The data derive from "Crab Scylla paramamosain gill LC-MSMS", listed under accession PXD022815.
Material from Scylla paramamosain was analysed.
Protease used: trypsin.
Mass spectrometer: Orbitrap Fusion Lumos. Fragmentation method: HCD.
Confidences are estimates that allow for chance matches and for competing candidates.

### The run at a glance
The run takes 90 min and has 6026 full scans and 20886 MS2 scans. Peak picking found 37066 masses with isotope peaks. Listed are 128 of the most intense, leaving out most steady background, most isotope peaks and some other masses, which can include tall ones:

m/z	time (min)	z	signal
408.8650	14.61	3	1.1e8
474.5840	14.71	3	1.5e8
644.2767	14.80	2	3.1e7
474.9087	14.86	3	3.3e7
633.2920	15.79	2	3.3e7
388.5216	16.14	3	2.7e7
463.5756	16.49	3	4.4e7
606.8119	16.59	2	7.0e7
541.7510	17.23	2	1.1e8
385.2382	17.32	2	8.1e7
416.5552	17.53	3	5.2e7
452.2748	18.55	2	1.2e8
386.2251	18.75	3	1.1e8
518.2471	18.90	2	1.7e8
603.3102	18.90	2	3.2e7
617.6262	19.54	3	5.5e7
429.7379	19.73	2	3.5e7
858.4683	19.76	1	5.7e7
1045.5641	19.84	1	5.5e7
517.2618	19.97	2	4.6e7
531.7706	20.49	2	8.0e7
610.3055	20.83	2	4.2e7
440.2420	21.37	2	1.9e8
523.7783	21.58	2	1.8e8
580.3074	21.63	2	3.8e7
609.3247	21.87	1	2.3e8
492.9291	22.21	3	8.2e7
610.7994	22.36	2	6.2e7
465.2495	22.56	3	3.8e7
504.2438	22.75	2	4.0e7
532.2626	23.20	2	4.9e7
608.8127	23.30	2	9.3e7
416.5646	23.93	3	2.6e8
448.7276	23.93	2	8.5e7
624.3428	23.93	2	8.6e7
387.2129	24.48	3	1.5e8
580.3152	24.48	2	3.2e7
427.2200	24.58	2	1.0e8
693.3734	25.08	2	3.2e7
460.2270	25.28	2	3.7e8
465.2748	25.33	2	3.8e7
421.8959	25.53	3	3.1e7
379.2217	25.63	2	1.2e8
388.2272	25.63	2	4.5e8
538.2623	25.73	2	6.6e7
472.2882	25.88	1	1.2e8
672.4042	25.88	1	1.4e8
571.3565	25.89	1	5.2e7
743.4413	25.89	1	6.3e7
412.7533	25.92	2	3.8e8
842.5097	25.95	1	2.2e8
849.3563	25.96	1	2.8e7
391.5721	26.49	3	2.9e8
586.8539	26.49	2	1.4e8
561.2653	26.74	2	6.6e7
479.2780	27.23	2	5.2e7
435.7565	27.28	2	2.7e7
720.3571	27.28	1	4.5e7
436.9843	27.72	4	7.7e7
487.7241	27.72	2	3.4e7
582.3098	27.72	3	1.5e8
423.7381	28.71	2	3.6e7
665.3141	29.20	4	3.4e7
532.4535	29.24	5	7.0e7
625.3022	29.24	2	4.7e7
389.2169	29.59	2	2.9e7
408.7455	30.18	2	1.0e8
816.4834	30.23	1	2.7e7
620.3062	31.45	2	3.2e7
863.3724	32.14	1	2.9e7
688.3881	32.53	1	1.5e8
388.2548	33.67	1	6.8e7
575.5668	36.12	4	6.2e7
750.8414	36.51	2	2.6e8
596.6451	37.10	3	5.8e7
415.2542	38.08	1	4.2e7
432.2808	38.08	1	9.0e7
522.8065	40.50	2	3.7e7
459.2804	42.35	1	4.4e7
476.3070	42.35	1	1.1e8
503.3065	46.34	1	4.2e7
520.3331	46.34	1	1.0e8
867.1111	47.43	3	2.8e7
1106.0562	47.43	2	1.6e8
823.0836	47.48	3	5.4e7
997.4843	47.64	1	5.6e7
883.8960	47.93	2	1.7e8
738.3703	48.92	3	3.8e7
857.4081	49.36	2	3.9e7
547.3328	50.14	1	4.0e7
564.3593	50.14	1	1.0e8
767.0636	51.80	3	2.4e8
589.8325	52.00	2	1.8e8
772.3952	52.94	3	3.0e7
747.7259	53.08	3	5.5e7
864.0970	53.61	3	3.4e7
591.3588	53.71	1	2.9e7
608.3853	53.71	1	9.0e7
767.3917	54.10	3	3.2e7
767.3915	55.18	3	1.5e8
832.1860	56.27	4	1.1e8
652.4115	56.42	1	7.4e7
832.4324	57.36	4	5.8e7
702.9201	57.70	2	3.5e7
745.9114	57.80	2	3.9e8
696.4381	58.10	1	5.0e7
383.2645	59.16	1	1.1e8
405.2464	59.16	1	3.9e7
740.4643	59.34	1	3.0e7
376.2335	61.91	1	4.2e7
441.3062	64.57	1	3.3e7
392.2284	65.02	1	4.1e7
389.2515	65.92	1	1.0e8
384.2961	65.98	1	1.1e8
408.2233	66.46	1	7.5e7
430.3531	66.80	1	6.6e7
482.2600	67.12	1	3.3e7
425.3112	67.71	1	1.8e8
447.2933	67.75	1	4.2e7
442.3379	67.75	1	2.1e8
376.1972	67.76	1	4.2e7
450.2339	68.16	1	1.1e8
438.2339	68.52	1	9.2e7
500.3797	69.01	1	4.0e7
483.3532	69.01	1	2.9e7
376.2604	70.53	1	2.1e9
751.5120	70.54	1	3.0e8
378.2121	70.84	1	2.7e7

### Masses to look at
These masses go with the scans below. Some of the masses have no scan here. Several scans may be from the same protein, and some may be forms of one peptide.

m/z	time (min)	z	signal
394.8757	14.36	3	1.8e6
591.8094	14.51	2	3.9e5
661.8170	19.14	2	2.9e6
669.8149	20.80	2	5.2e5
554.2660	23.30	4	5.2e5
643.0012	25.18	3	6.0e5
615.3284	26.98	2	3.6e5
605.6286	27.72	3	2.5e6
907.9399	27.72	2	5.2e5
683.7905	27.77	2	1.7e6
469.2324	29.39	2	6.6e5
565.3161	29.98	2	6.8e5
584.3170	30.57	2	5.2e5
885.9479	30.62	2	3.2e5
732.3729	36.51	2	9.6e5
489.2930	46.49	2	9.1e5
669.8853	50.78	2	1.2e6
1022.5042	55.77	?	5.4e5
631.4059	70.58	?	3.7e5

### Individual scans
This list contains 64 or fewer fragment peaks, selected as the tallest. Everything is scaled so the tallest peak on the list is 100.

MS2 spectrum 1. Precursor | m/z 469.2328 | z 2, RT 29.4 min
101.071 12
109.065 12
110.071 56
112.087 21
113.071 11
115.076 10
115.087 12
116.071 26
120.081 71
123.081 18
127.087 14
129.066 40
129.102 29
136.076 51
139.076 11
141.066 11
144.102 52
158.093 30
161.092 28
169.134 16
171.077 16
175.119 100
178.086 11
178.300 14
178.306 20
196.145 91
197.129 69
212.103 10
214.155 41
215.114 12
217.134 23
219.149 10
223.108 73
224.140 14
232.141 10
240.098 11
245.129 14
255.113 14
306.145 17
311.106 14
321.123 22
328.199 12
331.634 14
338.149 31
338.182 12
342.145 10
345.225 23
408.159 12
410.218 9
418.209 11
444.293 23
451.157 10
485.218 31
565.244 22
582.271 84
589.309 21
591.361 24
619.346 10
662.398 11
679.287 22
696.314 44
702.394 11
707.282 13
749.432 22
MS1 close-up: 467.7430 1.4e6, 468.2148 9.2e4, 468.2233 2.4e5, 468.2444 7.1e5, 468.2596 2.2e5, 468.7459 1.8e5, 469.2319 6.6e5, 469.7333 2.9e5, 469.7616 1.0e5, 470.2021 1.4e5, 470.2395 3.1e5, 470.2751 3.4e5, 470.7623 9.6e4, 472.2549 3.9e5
Shortlist:
1) QINPFM(diox)R	90%
Protein: hydroxyacylglutathione hydrolase (O3P69_005610, A0AAW0UA64)
Peaks accounted for: 175.119 = y_1; 338.149 = y_2; 485.218 = y_3; 582.271 = y_4; 696.314 = y_5; 158.093 = y_1-17; 321.123 = y_2-17; 565.244 = y_4-17; 679.287 = y_5-17; 224.140 = b_2-18; 338.182 = b_3-18; 101.071 = a_1; 214.155 = a_2; 328.199 = a_3; 408.159 = PFM(diox) internal; 112.087 = imm R-17; 120.081 = imm F

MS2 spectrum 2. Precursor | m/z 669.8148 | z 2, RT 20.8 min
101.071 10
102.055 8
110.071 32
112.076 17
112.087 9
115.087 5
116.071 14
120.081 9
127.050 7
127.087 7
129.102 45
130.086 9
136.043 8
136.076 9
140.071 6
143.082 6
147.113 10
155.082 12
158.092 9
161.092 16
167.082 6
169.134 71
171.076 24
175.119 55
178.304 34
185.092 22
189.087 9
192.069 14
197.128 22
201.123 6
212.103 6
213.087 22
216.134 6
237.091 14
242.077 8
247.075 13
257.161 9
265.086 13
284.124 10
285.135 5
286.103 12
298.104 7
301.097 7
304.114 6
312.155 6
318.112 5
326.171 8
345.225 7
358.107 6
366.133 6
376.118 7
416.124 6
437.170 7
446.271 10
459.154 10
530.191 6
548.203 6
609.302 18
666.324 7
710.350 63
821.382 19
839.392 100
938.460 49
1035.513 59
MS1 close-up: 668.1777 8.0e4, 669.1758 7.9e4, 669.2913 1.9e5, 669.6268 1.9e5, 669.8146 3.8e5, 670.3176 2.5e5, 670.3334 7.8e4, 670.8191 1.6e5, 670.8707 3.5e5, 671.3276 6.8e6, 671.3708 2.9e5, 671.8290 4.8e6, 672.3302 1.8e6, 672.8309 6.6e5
Shortlist:
1) TSDPVETM(diox)TAVR	90%
Protein: hydroxyacylglutathione hydrolase (O3P69_005610, A0AAW0UA64)
Peaks accounted for: 175.119 = y_1; 345.225 = y_3; 446.271 = y_4; 609.302 = y_5; 710.350 = y_6; 839.392 = y_7; 938.460 = y_8; 1035.513 = y_9; 189.087 = b_2; 304.114 = b_3; 158.092 = y_1-17; 257.161 = y_2-17; 821.382 = y_7-18; 171.076 = b_2-18; 286.103 = b_3-18; 161.092 = a_2; 169.134 = PV-28 internal; 185.092 = DP-28 internal; 197.128 = PV internal; 213.087 = DP internal; 237.091 = TM(diox)-28 internal; 247.075 = TM(diox)-18 internal; 265.086 = TM(diox) internal; 312.155 = DPV internal; 326.171 = PVE internal; 366.133 = TM(diox)T internal; 437.170 = TM(diox)TA internal; 102.055 = imm E; 112.087 = imm R-17

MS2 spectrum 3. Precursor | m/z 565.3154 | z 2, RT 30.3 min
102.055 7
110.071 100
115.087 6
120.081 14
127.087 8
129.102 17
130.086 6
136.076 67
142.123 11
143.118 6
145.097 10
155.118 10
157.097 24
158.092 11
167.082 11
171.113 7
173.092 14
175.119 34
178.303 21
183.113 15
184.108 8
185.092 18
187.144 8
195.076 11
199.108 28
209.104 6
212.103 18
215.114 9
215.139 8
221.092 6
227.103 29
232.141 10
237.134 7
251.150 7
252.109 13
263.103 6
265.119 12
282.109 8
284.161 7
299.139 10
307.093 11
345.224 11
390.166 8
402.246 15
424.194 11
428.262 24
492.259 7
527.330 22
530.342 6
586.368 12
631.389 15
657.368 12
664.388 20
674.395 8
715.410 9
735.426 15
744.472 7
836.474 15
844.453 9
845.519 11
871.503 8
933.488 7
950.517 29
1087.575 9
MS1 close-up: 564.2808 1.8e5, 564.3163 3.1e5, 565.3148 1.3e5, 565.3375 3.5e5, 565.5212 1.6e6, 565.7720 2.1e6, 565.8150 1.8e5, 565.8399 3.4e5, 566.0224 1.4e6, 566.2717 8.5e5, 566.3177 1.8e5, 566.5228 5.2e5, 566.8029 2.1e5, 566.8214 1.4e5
Shortlist:
1) TALEEGVGVVR	90%
Protein: MICOS complex subunit (O3P69_005632, A0AAW0UAA2)
Peaks accounted for: 175.119 = y_1; 586.368 = y_6; 715.410 = y_7; 844.453 = y_8; 173.092 = b_2; 158.092 = y_1-17; 145.097 = a_2; 102.055 = imm E

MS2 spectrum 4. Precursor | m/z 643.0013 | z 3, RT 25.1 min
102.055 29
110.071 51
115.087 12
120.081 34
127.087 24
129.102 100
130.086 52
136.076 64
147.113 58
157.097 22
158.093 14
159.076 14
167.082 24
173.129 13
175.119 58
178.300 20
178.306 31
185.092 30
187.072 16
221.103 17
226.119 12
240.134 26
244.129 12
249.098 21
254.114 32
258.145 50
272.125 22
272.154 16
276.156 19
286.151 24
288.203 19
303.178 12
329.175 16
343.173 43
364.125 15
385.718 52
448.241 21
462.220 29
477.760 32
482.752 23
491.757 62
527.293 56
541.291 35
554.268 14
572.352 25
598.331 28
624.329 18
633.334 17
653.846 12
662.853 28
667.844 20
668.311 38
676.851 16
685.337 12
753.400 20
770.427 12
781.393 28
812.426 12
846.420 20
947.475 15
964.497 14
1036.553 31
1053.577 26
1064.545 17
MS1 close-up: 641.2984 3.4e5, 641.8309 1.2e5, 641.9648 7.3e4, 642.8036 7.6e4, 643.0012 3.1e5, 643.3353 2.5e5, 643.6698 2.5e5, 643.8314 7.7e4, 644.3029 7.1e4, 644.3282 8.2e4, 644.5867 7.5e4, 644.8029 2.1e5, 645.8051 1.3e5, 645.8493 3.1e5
Shortlist:
1) RREENLPSVPSSIGEEK	99%
Protein: hydroxyacylglutathione hydrolase (O3P69_005610, A0AAW0UA64)
Peaks accounted for: 147.113 = y_1; 276.156 = y_2; 462.220 = y_4; 846.420 = y_8; 286.151 = b_4^2; 685.337 = b_5; 343.173 = b_5^2; 448.241 = b_7^2; 491.757 = b_8^2; 541.291 = b_9^2; 633.334 = b_11^2; 676.851 = b_12^2; 129.102 = y_1-18; 130.086 = y_1-17; 258.145 = y_2-18; 554.268 = b_4-17; 668.311 = b_5-17; 781.393 = b_6-17; 964.497 = b_8-18; 482.752 = b_8-18^2; 1064.545 = b_9-17; 624.329 = b_11-18^2; 667.844 = b_12-18^2; 254.114 = PSS-18 internal; 272.125 = PSS internal; 102.055 = imm E

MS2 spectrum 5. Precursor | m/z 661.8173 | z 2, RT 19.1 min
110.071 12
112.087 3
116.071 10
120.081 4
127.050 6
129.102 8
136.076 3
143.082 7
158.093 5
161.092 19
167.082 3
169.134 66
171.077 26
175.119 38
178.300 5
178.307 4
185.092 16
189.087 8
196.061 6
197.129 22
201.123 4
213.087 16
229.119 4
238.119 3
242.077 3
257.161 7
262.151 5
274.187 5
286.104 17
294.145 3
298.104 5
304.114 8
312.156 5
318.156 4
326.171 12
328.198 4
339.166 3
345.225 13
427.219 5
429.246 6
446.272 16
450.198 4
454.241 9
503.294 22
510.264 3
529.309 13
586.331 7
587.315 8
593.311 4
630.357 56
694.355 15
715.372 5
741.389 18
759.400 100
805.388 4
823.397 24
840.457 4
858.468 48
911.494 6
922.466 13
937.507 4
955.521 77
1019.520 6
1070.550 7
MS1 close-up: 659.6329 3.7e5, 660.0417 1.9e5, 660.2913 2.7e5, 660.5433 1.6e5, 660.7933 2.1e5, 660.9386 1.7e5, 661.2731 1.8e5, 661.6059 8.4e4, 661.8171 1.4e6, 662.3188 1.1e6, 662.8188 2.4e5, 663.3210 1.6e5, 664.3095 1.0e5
Relative to scan 2, the neutral mass is about 15.99 Da lighter. Shared peaks include scan 2's b_2, b_3, y_1, y_3 and y_4. Moved by the same mass: that scan's y_5 to 593.311, y_6 to 694.355, y_7 to 823.397, y_8 to 922.466, y_9 to 1019.520.
Shortlist:
1) TSDPVETM(ox)TAVR	99%
Protein: hydroxyacylglutathione hydrolase (O3P69_005610, A0AAW0UA64)
Peaks accounted for: 175.119 = y_1; 274.187 = y_2; 345.225 = y_3; 446.272 = y_4; 593.311 = y_5; 694.355 = y_6; 823.397 = y_7; 922.466 = y_8; 1019.520 = y_9; 510.264 = y_9^2; 189.087 = b_2; 304.114 = b_3; 158.093 = y_1-17; 257.161 = y_2-17; 328.198 = y_3-17; 429.246 = y_4-17; 529.309 = y_5-64; 630.357 = y_6-64; 339.166 = y_6-17^2; 759.400 = y_7-64; 805.388 = y_7-18; 858.468 = y_8-64; 955.521 = y_9-64; 1070.550 = y_10-64; 171.077 = b_2-18; 286.104 = b_3-18; 161.092 = a_2; 312.156 = DPV internal; 326.171 = PVE internal; 427.219 = PVET internal; 112.087 = imm R-17

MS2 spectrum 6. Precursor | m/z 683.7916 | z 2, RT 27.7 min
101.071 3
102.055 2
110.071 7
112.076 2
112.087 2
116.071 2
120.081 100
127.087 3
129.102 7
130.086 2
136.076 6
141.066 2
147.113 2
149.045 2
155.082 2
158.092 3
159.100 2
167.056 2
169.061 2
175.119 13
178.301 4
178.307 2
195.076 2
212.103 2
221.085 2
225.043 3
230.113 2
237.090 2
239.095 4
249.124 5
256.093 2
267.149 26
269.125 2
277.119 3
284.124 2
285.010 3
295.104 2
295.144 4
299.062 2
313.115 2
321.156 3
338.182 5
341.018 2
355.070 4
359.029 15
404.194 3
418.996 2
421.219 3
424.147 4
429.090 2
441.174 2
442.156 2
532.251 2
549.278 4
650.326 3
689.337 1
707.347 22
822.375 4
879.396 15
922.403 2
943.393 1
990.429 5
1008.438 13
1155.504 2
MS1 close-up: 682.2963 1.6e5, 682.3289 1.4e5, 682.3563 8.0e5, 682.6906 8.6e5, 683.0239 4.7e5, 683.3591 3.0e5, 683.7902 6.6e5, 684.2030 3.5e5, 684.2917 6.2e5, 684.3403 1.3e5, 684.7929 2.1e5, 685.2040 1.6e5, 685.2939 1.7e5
Shortlist:
1) FFEGDGTQM(ox)YR	90%
Protein: hydroxyacylglutathione hydrolase (O3P69_005610, A0AAW0UA64)
Peaks accounted for: 175.119 = y_1; 338.182 = y_2; 943.393 = y_8; 295.144 = b_2; 158.092 = y_1-17; 321.156 = y_2-17; 421.219 = y_3-64; 549.278 = y_4-64; 650.326 = y_5-64; 707.347 = y_6-64; 822.375 = y_7-64; 879.396 = y_8-64; 1008.438 = y_9-64; 1155.504 = y_10-64; 267.149 = a_2; 212.103 = TQ-18 internal; 230.113 = TQ internal; 249.124 = FE-28 internal; 277.119 = FE internal; 101.071 = imm Q; 102.055 = imm E; 112.087 = imm R-17; 120.081 = imm F; 136.076 = imm Y

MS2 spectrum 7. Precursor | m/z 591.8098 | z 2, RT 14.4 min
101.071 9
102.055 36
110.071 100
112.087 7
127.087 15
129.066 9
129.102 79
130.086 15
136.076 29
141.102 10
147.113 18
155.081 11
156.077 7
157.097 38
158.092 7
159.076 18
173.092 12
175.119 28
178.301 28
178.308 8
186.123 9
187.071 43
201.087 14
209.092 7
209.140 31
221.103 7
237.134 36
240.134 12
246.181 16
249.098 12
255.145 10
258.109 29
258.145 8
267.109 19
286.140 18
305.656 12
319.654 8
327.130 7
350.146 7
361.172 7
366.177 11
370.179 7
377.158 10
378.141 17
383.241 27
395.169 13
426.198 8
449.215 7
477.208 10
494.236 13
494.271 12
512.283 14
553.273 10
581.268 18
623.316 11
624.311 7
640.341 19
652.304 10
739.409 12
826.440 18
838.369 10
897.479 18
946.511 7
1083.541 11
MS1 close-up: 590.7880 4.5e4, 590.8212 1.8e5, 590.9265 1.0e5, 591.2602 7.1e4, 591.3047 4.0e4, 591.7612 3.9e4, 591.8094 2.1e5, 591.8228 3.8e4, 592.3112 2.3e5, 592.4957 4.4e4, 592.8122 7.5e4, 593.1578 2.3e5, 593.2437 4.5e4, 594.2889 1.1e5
Shortlist:
1) VGEASVQEHVK	99%
Protein: hydroxyacylglutathione hydrolase (O3P69_005610, A0AAW0UA64)
Peaks accounted for: 147.113 = y_1; 246.181 = y_2; 383.241 = y_3; 512.283 = y_4; 640.341 = y_5; 739.409 = y_6; 826.440 = y_7; 897.479 = y_8; 1083.541 = y_10; 157.097 = b_2; 286.140 = b_3; 130.086 = y_1-17; 494.271 = y_4-18; 623.316 = y_5-17; 426.198 = b_5-18; 129.102 = a_2; 258.145 = a_3; 159.076 = AS internal; 173.092 = EA-28 internal; 187.071 = GE internal; 201.087 = EA internal; 209.140 = HV-28 internal; 237.134 = HV internal; 249.098 = EH-18 internal; 258.109 = QE internal; 267.109 = EH internal; 366.177 = EHV internal; 377.158 = QEH-18 internal; 395.169 = QEH internal; 494.236 = VQEH internal; 101.071 = imm Q; 102.055 = imm E; 110.071 = imm H

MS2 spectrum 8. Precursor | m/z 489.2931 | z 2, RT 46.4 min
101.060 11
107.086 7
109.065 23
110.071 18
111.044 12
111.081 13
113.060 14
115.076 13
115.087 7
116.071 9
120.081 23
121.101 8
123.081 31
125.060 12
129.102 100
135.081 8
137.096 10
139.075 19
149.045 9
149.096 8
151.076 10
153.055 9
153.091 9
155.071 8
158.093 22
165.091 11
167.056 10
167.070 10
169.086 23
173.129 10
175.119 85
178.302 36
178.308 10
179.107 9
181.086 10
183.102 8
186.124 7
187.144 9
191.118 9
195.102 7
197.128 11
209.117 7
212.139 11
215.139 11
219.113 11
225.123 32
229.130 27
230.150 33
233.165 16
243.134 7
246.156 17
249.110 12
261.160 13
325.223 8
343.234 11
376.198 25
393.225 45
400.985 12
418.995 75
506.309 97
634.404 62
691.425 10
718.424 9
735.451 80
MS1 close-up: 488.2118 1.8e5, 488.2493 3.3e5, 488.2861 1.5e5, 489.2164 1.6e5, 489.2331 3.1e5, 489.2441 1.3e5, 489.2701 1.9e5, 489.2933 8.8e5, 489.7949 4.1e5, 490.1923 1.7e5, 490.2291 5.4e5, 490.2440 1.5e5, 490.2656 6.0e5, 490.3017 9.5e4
Shortlist:
1) (ac)-SITKIFAR	99%
Protein: Enolase (O3P69_015261, A0AAW0T5Y7)
Peaks accounted for: 175.119 = y_1; 246.156 = y_2; 393.225 = y_3; 506.309 = y_4; 634.404 = y_5; 735.451 = y_6; 243.134 = b_2; 158.093 = y_1-17; 229.130 = y_2-17; 376.198 = y_3-17; 718.424 = y_6-17; 225.123 = b_2-18; 215.139 = a_2; 191.118 = FA-28 internal; 212.139 = TK-18 internal; 219.113 = FA internal; 230.150 = TK internal; 233.165 = IF-28 internal; 261.160 = IF internal; 325.223 = ITK-18 internal; 343.234 = ITK internal; 120.081 = imm F

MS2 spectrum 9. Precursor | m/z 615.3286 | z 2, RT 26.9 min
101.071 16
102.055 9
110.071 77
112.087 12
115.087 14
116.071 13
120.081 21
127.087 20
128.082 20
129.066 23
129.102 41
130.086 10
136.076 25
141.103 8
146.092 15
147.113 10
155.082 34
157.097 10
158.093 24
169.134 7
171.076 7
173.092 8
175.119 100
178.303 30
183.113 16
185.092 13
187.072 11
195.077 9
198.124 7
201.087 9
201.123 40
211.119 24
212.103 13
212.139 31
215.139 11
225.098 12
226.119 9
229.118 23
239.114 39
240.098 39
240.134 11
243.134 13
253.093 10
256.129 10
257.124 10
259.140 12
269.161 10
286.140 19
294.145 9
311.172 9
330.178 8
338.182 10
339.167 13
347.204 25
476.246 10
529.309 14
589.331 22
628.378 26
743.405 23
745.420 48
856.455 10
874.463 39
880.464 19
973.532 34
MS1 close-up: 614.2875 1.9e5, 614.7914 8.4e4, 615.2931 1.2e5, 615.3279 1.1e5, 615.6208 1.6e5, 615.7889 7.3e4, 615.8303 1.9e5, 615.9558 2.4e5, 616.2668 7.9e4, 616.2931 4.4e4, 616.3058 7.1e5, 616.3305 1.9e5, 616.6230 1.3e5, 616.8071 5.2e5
Shortlist:
1) QQVEGVLEATR	99%
Protein: MICOS complex subunit (O3P69_005632, A0AAW0UAA2)
Peaks accounted for: 175.119 = y_1; 347.204 = y_3; 476.246 = y_4; 589.331 = y_5; 745.420 = y_7; 874.463 = y_8; 973.532 = y_9; 257.124 = b_2; 158.093 = y_1-17; 259.140 = y_2-17; 330.178 = y_3-17; 856.455 = y_8-18; 239.114 = b_2-18; 240.098 = b_2-17; 338.182 = b_3-18; 339.167 = b_3-17; 101.071 = a_1; 286.140 = VEG internal; 102.055 = imm E; 112.087 = imm R-17

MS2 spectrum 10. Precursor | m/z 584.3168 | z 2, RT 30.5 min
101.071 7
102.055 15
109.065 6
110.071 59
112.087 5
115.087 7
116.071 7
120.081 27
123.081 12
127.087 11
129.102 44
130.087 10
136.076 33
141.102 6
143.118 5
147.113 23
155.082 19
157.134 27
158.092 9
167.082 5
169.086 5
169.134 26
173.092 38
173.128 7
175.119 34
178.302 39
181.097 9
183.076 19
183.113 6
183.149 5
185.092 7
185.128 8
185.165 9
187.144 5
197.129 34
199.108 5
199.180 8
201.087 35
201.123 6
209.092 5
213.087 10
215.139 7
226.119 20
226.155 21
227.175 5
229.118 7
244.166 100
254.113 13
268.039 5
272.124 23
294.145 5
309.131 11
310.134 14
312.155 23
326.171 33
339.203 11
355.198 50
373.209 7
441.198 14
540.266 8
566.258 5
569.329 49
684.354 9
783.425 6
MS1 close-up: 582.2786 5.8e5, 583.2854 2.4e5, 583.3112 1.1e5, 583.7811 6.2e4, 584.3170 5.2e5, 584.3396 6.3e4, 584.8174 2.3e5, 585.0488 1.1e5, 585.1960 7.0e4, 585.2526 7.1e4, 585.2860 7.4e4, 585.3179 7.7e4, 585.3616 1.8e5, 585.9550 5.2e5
Shortlist:
1) EAAIVDPVEPK	99%
Protein: hydroxyacylglutathione hydrolase (O3P69_005610, A0AAW0UA64)
Peaks accounted for: 147.113 = y_1; 244.166 = y_2; 373.209 = y_3; 569.329 = y_5; 684.354 = y_6; 783.425 = y_7; 201.087 = b_2; 272.124 = b_3; 129.102 = y_1-18; 130.087 = y_1-17; 226.155 = y_2-18; 355.198 = y_3-18; 183.076 = b_2-18; 254.113 = b_3-18; 102.055 = a_1; 173.092 = a_2; 312.155 = VDP internal; 326.171 = PVE internal; 441.198 = DPVE internal

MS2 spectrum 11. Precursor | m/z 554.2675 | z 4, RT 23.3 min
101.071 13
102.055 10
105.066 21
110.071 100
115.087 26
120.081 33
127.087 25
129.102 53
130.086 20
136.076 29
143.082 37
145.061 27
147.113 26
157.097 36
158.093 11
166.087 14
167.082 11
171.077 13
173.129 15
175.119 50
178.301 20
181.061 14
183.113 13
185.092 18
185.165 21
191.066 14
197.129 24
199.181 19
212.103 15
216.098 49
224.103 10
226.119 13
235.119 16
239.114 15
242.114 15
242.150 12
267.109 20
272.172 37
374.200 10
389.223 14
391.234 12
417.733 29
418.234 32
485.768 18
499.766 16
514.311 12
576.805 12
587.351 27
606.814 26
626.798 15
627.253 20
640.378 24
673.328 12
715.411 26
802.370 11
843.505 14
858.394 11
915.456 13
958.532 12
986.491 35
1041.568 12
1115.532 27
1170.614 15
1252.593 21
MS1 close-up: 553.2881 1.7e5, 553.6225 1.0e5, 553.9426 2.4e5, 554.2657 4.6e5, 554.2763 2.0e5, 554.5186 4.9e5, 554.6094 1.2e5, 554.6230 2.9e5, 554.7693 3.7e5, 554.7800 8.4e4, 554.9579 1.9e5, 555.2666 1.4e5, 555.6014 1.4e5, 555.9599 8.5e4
Shortlist:
1) AAVPSGASTGVHEALEM(ox)RDGDK	60%
Protein: Enolase (O3P69_015261, A0AAW0T5Y7), if the peptide is right
Peaks accounted for: 147.113 = y_1; 143.082 = b_2; 242.150 = b_3; 129.102 = y_1-18; 130.086 = y_1-17; 673.328 = y_6-64; 802.370 = y_7-64; 915.456 = y_8-64; 986.491 = y_9-64; 1115.532 = y_10-64; 1252.593 = y_11-64; 115.087 = a_2; 102.055 = imm E; 110.071 = imm H
Another precursor seems to contribute: SQVIEM(ox)DKQGLIER [z=3] - 175.119 = y_1; 216.098 = b_2; 587.351 = y_5; 715.411 = y_6; 843.505 = y_7; 958.532 = y_8

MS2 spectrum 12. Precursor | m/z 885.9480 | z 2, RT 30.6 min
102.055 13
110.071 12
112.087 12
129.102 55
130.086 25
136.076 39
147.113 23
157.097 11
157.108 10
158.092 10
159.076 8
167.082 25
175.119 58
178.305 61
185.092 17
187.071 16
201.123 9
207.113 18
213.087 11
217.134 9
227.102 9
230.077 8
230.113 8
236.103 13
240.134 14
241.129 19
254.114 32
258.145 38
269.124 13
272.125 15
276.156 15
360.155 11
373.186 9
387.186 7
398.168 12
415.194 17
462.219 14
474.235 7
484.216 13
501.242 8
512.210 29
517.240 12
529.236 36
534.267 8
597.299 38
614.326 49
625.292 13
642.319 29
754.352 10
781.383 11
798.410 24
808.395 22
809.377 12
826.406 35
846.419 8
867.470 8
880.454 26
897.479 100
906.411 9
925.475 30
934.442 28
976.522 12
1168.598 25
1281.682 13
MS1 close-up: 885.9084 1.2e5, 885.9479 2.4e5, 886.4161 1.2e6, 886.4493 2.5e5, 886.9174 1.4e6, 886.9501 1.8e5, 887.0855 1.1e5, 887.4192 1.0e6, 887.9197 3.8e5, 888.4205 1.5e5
Compared with scan 4, the neutral mass is about 156.10 Da lighter. The peaks in common include that scan's y_1, y_2, y_4 and y_8. Shifted by that mass: scan 4's b_5 to 529.236 (b_4 here).
Shortlist:
1) REENLPSVPSSIGEEK	99%
Protein: hydroxyacylglutathione hydrolase (O3P69_005610, A0AAW0UA64)
Peaks accounted for: 147.113 = y_1; 276.156 = y_2; 462.219 = y_4; 846.419 = y_8; 415.194 = b_3; 529.236 = b_4; 642.319 = b_5; 826.406 = b_7; 925.475 = b_8; 129.102 = y_1-18; 130.086 = y_1-17; 258.145 = y_2-18; 387.186 = y_3-18; 269.124 = b_2-17; 398.168 = b_3-17; 512.210 = b_4-17; 625.292 = b_5-17; 808.395 = b_7-18; 809.377 = b_7-17; 501.242 = a_4; 614.326 = a_5; 798.410 = a_7; 897.479 = a_8; 254.114 = PSS-18 internal; 272.125 = PSS internal; 102.055 = imm E; 112.087 = imm R-17

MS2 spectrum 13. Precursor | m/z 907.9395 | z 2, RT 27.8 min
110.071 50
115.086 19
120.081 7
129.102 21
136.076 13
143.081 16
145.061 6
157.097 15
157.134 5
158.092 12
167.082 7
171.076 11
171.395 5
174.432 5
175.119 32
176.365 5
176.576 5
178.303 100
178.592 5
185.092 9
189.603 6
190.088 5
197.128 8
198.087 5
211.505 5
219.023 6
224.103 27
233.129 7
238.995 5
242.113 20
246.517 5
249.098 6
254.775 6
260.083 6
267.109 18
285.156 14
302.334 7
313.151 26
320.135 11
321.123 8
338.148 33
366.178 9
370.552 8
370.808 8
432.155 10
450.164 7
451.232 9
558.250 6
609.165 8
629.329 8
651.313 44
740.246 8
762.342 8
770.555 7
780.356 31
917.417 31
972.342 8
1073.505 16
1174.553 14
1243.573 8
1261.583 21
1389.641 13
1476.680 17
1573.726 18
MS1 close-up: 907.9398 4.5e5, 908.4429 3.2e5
Shortlist:
1) AAVPSGASTGVHEALEM(diox)R	90%
Protein: Enolase (O3P69_015261, A0AAW0T5Y7)
Peaks accounted for: 175.119 = y_1; 338.148 = y_2; 651.313 = y_5; 780.356 = y_6; 917.417 = y_7; 1073.505 = y_9; 1174.553 = y_10; 1261.583 = y_11; 1389.641 = y_13; 1476.680 = y_14; 1573.726 = y_15; 143.081 = b_2; 158.092 = y_1-17; 321.123 = y_2-17; 450.164 = y_3-17; 762.342 = y_6-18; 1243.573 = y_11-18; 115.086 = a_2; 129.102 = GV-28 internal; 145.061 = SG internal; 157.097 = GV internal; 167.082 = PS-18 internal; 185.092 = PS internal; 197.128 = VP internal; 224.103 = PSG-18 internal; 242.113 = PSG internal; 249.098 = HE-18 internal; 267.109 = HE internal; 313.151 = PSGA internal; 366.178 = VHE internal; 451.232 = HEAL internal; 110.071 = imm H

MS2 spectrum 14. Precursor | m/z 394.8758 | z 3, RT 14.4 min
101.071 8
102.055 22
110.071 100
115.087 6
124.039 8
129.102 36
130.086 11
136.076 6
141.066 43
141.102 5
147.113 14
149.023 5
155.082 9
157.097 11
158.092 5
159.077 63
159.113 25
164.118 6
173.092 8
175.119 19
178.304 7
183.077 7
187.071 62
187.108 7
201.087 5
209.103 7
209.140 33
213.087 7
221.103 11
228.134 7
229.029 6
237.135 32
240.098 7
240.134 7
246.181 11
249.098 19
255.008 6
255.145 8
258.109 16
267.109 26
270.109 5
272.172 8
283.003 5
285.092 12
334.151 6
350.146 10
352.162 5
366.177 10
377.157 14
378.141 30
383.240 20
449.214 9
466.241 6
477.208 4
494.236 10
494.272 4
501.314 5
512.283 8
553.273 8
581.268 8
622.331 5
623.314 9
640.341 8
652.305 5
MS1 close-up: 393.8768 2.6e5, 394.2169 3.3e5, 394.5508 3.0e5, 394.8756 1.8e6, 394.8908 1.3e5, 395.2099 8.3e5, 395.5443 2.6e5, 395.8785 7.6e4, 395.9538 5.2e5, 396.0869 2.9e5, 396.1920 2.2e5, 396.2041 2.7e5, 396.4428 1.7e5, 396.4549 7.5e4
Same neutral mass as scan 7, in a different charge state and at about the same time. Shared peaks include that scan's b_2, y_1, y_2, y_3, y_4 and y_5.
Shortlist:
1) VGEASVQEHVK	99%
Protein: hydroxyacylglutathione hydrolase (O3P69_005610, A0AAW0UA64)
Peaks accounted for: 147.113 = y_1; 246.181 = y_2; 383.240 = y_3; 512.283 = y_4; 640.341 = y_5; 157.097 = b_2; 130.086 = y_1-17; 494.272 = y_4-18; 622.331 = y_5-18; 623.314 = y_5-17; 129.102 = a_2; 240.098 = GEA-18 internal; 258.109 = GEA internal; 366.177 = EHV internal; 494.236 = VQEH internal; 101.071 = imm Q; 102.055 = imm E; 110.071 = imm H

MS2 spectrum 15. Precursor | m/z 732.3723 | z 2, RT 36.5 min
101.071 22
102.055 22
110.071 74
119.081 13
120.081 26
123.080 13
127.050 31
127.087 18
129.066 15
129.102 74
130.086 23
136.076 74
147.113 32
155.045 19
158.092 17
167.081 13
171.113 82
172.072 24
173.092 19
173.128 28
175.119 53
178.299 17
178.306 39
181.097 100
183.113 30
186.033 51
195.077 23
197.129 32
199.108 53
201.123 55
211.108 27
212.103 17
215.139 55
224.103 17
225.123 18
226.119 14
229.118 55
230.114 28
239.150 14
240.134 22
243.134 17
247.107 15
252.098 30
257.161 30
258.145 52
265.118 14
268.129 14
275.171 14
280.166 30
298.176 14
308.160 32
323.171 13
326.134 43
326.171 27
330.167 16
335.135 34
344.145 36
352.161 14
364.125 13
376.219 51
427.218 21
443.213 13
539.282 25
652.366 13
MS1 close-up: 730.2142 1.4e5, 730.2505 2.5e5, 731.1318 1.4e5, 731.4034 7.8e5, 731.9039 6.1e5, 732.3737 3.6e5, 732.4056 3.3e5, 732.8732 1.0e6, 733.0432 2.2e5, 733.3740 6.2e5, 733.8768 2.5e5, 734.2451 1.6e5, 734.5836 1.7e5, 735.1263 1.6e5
Shortlist:
1) GNPTVEVDLYTQK	95%
Protein: Enolase (O3P69_015261, A0AAW0T5Y7)
Peaks accounted for: 147.113 = y_1; 275.171 = y_2; 376.219 = y_3; 539.282 = y_4; 652.366 = y_5; 172.072 = b_2; 129.102 = y_1-18; 130.086 = y_1-17; 257.161 = y_2-18; 258.145 = y_2-17; 155.045 = b_2-17; 252.098 = b_3-17; 352.161 = b_4-18; 101.071 = imm Q; 102.055 = imm E; 136.076 = imm Y

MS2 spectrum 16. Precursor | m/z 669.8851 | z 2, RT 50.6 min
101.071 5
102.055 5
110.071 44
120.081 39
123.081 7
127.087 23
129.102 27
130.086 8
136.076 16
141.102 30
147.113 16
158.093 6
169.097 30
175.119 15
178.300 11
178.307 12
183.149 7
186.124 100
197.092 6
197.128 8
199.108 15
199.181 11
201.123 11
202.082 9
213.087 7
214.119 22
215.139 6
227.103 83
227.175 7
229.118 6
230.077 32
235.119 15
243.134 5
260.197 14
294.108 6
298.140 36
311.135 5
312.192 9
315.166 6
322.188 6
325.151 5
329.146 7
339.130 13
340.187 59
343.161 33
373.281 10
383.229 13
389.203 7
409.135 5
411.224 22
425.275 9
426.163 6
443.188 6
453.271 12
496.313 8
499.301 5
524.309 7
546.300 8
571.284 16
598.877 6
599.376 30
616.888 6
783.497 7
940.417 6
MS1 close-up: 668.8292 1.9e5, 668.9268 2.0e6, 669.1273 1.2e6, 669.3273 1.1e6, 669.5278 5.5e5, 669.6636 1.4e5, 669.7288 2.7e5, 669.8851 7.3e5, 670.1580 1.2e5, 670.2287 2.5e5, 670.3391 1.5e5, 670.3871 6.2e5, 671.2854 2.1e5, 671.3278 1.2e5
Shortlist:
1) NVNDIIAPEIIK	98%
Protein: Enolase (O3P69_015261, A0AAW0T5Y7)
Peaks accounted for: 147.113 = y_1; 260.197 = y_2; 373.281 = y_3; 599.376 = y_5; 783.497 = y_7; 214.119 = b_2; 443.188 = b_4; 129.102 = y_1-18; 130.086 = y_1-17; 197.092 = b_2-17; 311.135 = b_3-17; 426.163 = b_4-17; 186.124 = a_2; 298.140 = APE internal; 329.146 = VND internal; 340.187 = PEI internal; 343.161 = NDI internal; 411.224 = IAPE internal; 453.271 = PEII internal; 102.055 = imm E

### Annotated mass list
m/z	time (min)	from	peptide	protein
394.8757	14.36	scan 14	VGEASVQEHVK	hydroxyacylglutathione hydrolase (A0AAW0UA64)
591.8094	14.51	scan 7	VGEASVQEHVK	hydroxyacylglutathione hydrolase (A0AAW0UA64)
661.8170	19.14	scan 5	TSDPVETM(ox)TAVR	hydroxyacylglutathione hydrolase (A0AAW0UA64)
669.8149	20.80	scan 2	TSDPVETM(diox)TAVR	hydroxyacylglutathione hydrolase (A0AAW0UA64)
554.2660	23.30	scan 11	AAVPSGASTGVHEALEM(ox)RDGDK (uncertain)	Enolase (A0AAW0T5Y7), if the peptide is right
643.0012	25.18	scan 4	RREENLPSVPSSIGEEK	hydroxyacylglutathione hydrolase (A0AAW0UA64)
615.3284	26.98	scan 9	QQVEGVLEATR	MICOS complex subunit (A0AAW0UAA2)
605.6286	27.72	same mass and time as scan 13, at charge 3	AAVPSGASTGVHEALEM(diox)R	Enolase (A0AAW0T5Y7)
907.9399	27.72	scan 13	AAVPSGASTGVHEALEM(diox)R	Enolase (A0AAW0T5Y7)
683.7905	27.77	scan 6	FFEGDGTQM(ox)YR	hydroxyacylglutathione hydrolase (A0AAW0UA64)
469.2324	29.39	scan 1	QINPFM(diox)R	hydroxyacylglutathione hydrolase (A0AAW0UA64)
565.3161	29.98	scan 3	TALEEGVGVVR	MICOS complex subunit (A0AAW0UAA2)
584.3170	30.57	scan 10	EAAIVDPVEPK	hydroxyacylglutathione hydrolase (A0AAW0UA64)
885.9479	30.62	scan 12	REENLPSVPSSIGEEK	hydroxyacylglutathione hydrolase (A0AAW0UA64)
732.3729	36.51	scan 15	GNPTVEVDLYTQK	Enolase (A0AAW0T5Y7)
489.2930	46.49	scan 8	(ac)-SITKIFAR	Enolase (A0AAW0T5Y7)
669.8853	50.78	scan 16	NVNDIIAPEIIK	Enolase (A0AAW0T5Y7)
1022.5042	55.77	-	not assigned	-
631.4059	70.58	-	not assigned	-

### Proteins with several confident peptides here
- Scans 1, 2, 4, 5, 6, 7, 10, 12 and 14: 7 peptides of hydroxyacylglutathione hydrolase (O3P69_005610, A0AAW0UA64). These scans cover residues 70-80, 191-201 and 250-296 of its 306 residues.
- Scans 3 and 9: 2 peptides of MICOS complex subunit (O3P69_005632, A0AAW0UAA2). These scans cover residues 77-98 of its 1676 residues.
- Scans 8, 13, 15 and 16: 4 peptides of Enolase (O3P69_015261, A0AAW0T5Y7). These scans cover residues 2-9, 16-28, 33-50 and 68-79 of its 486 residues. Scan 11 may belong here too.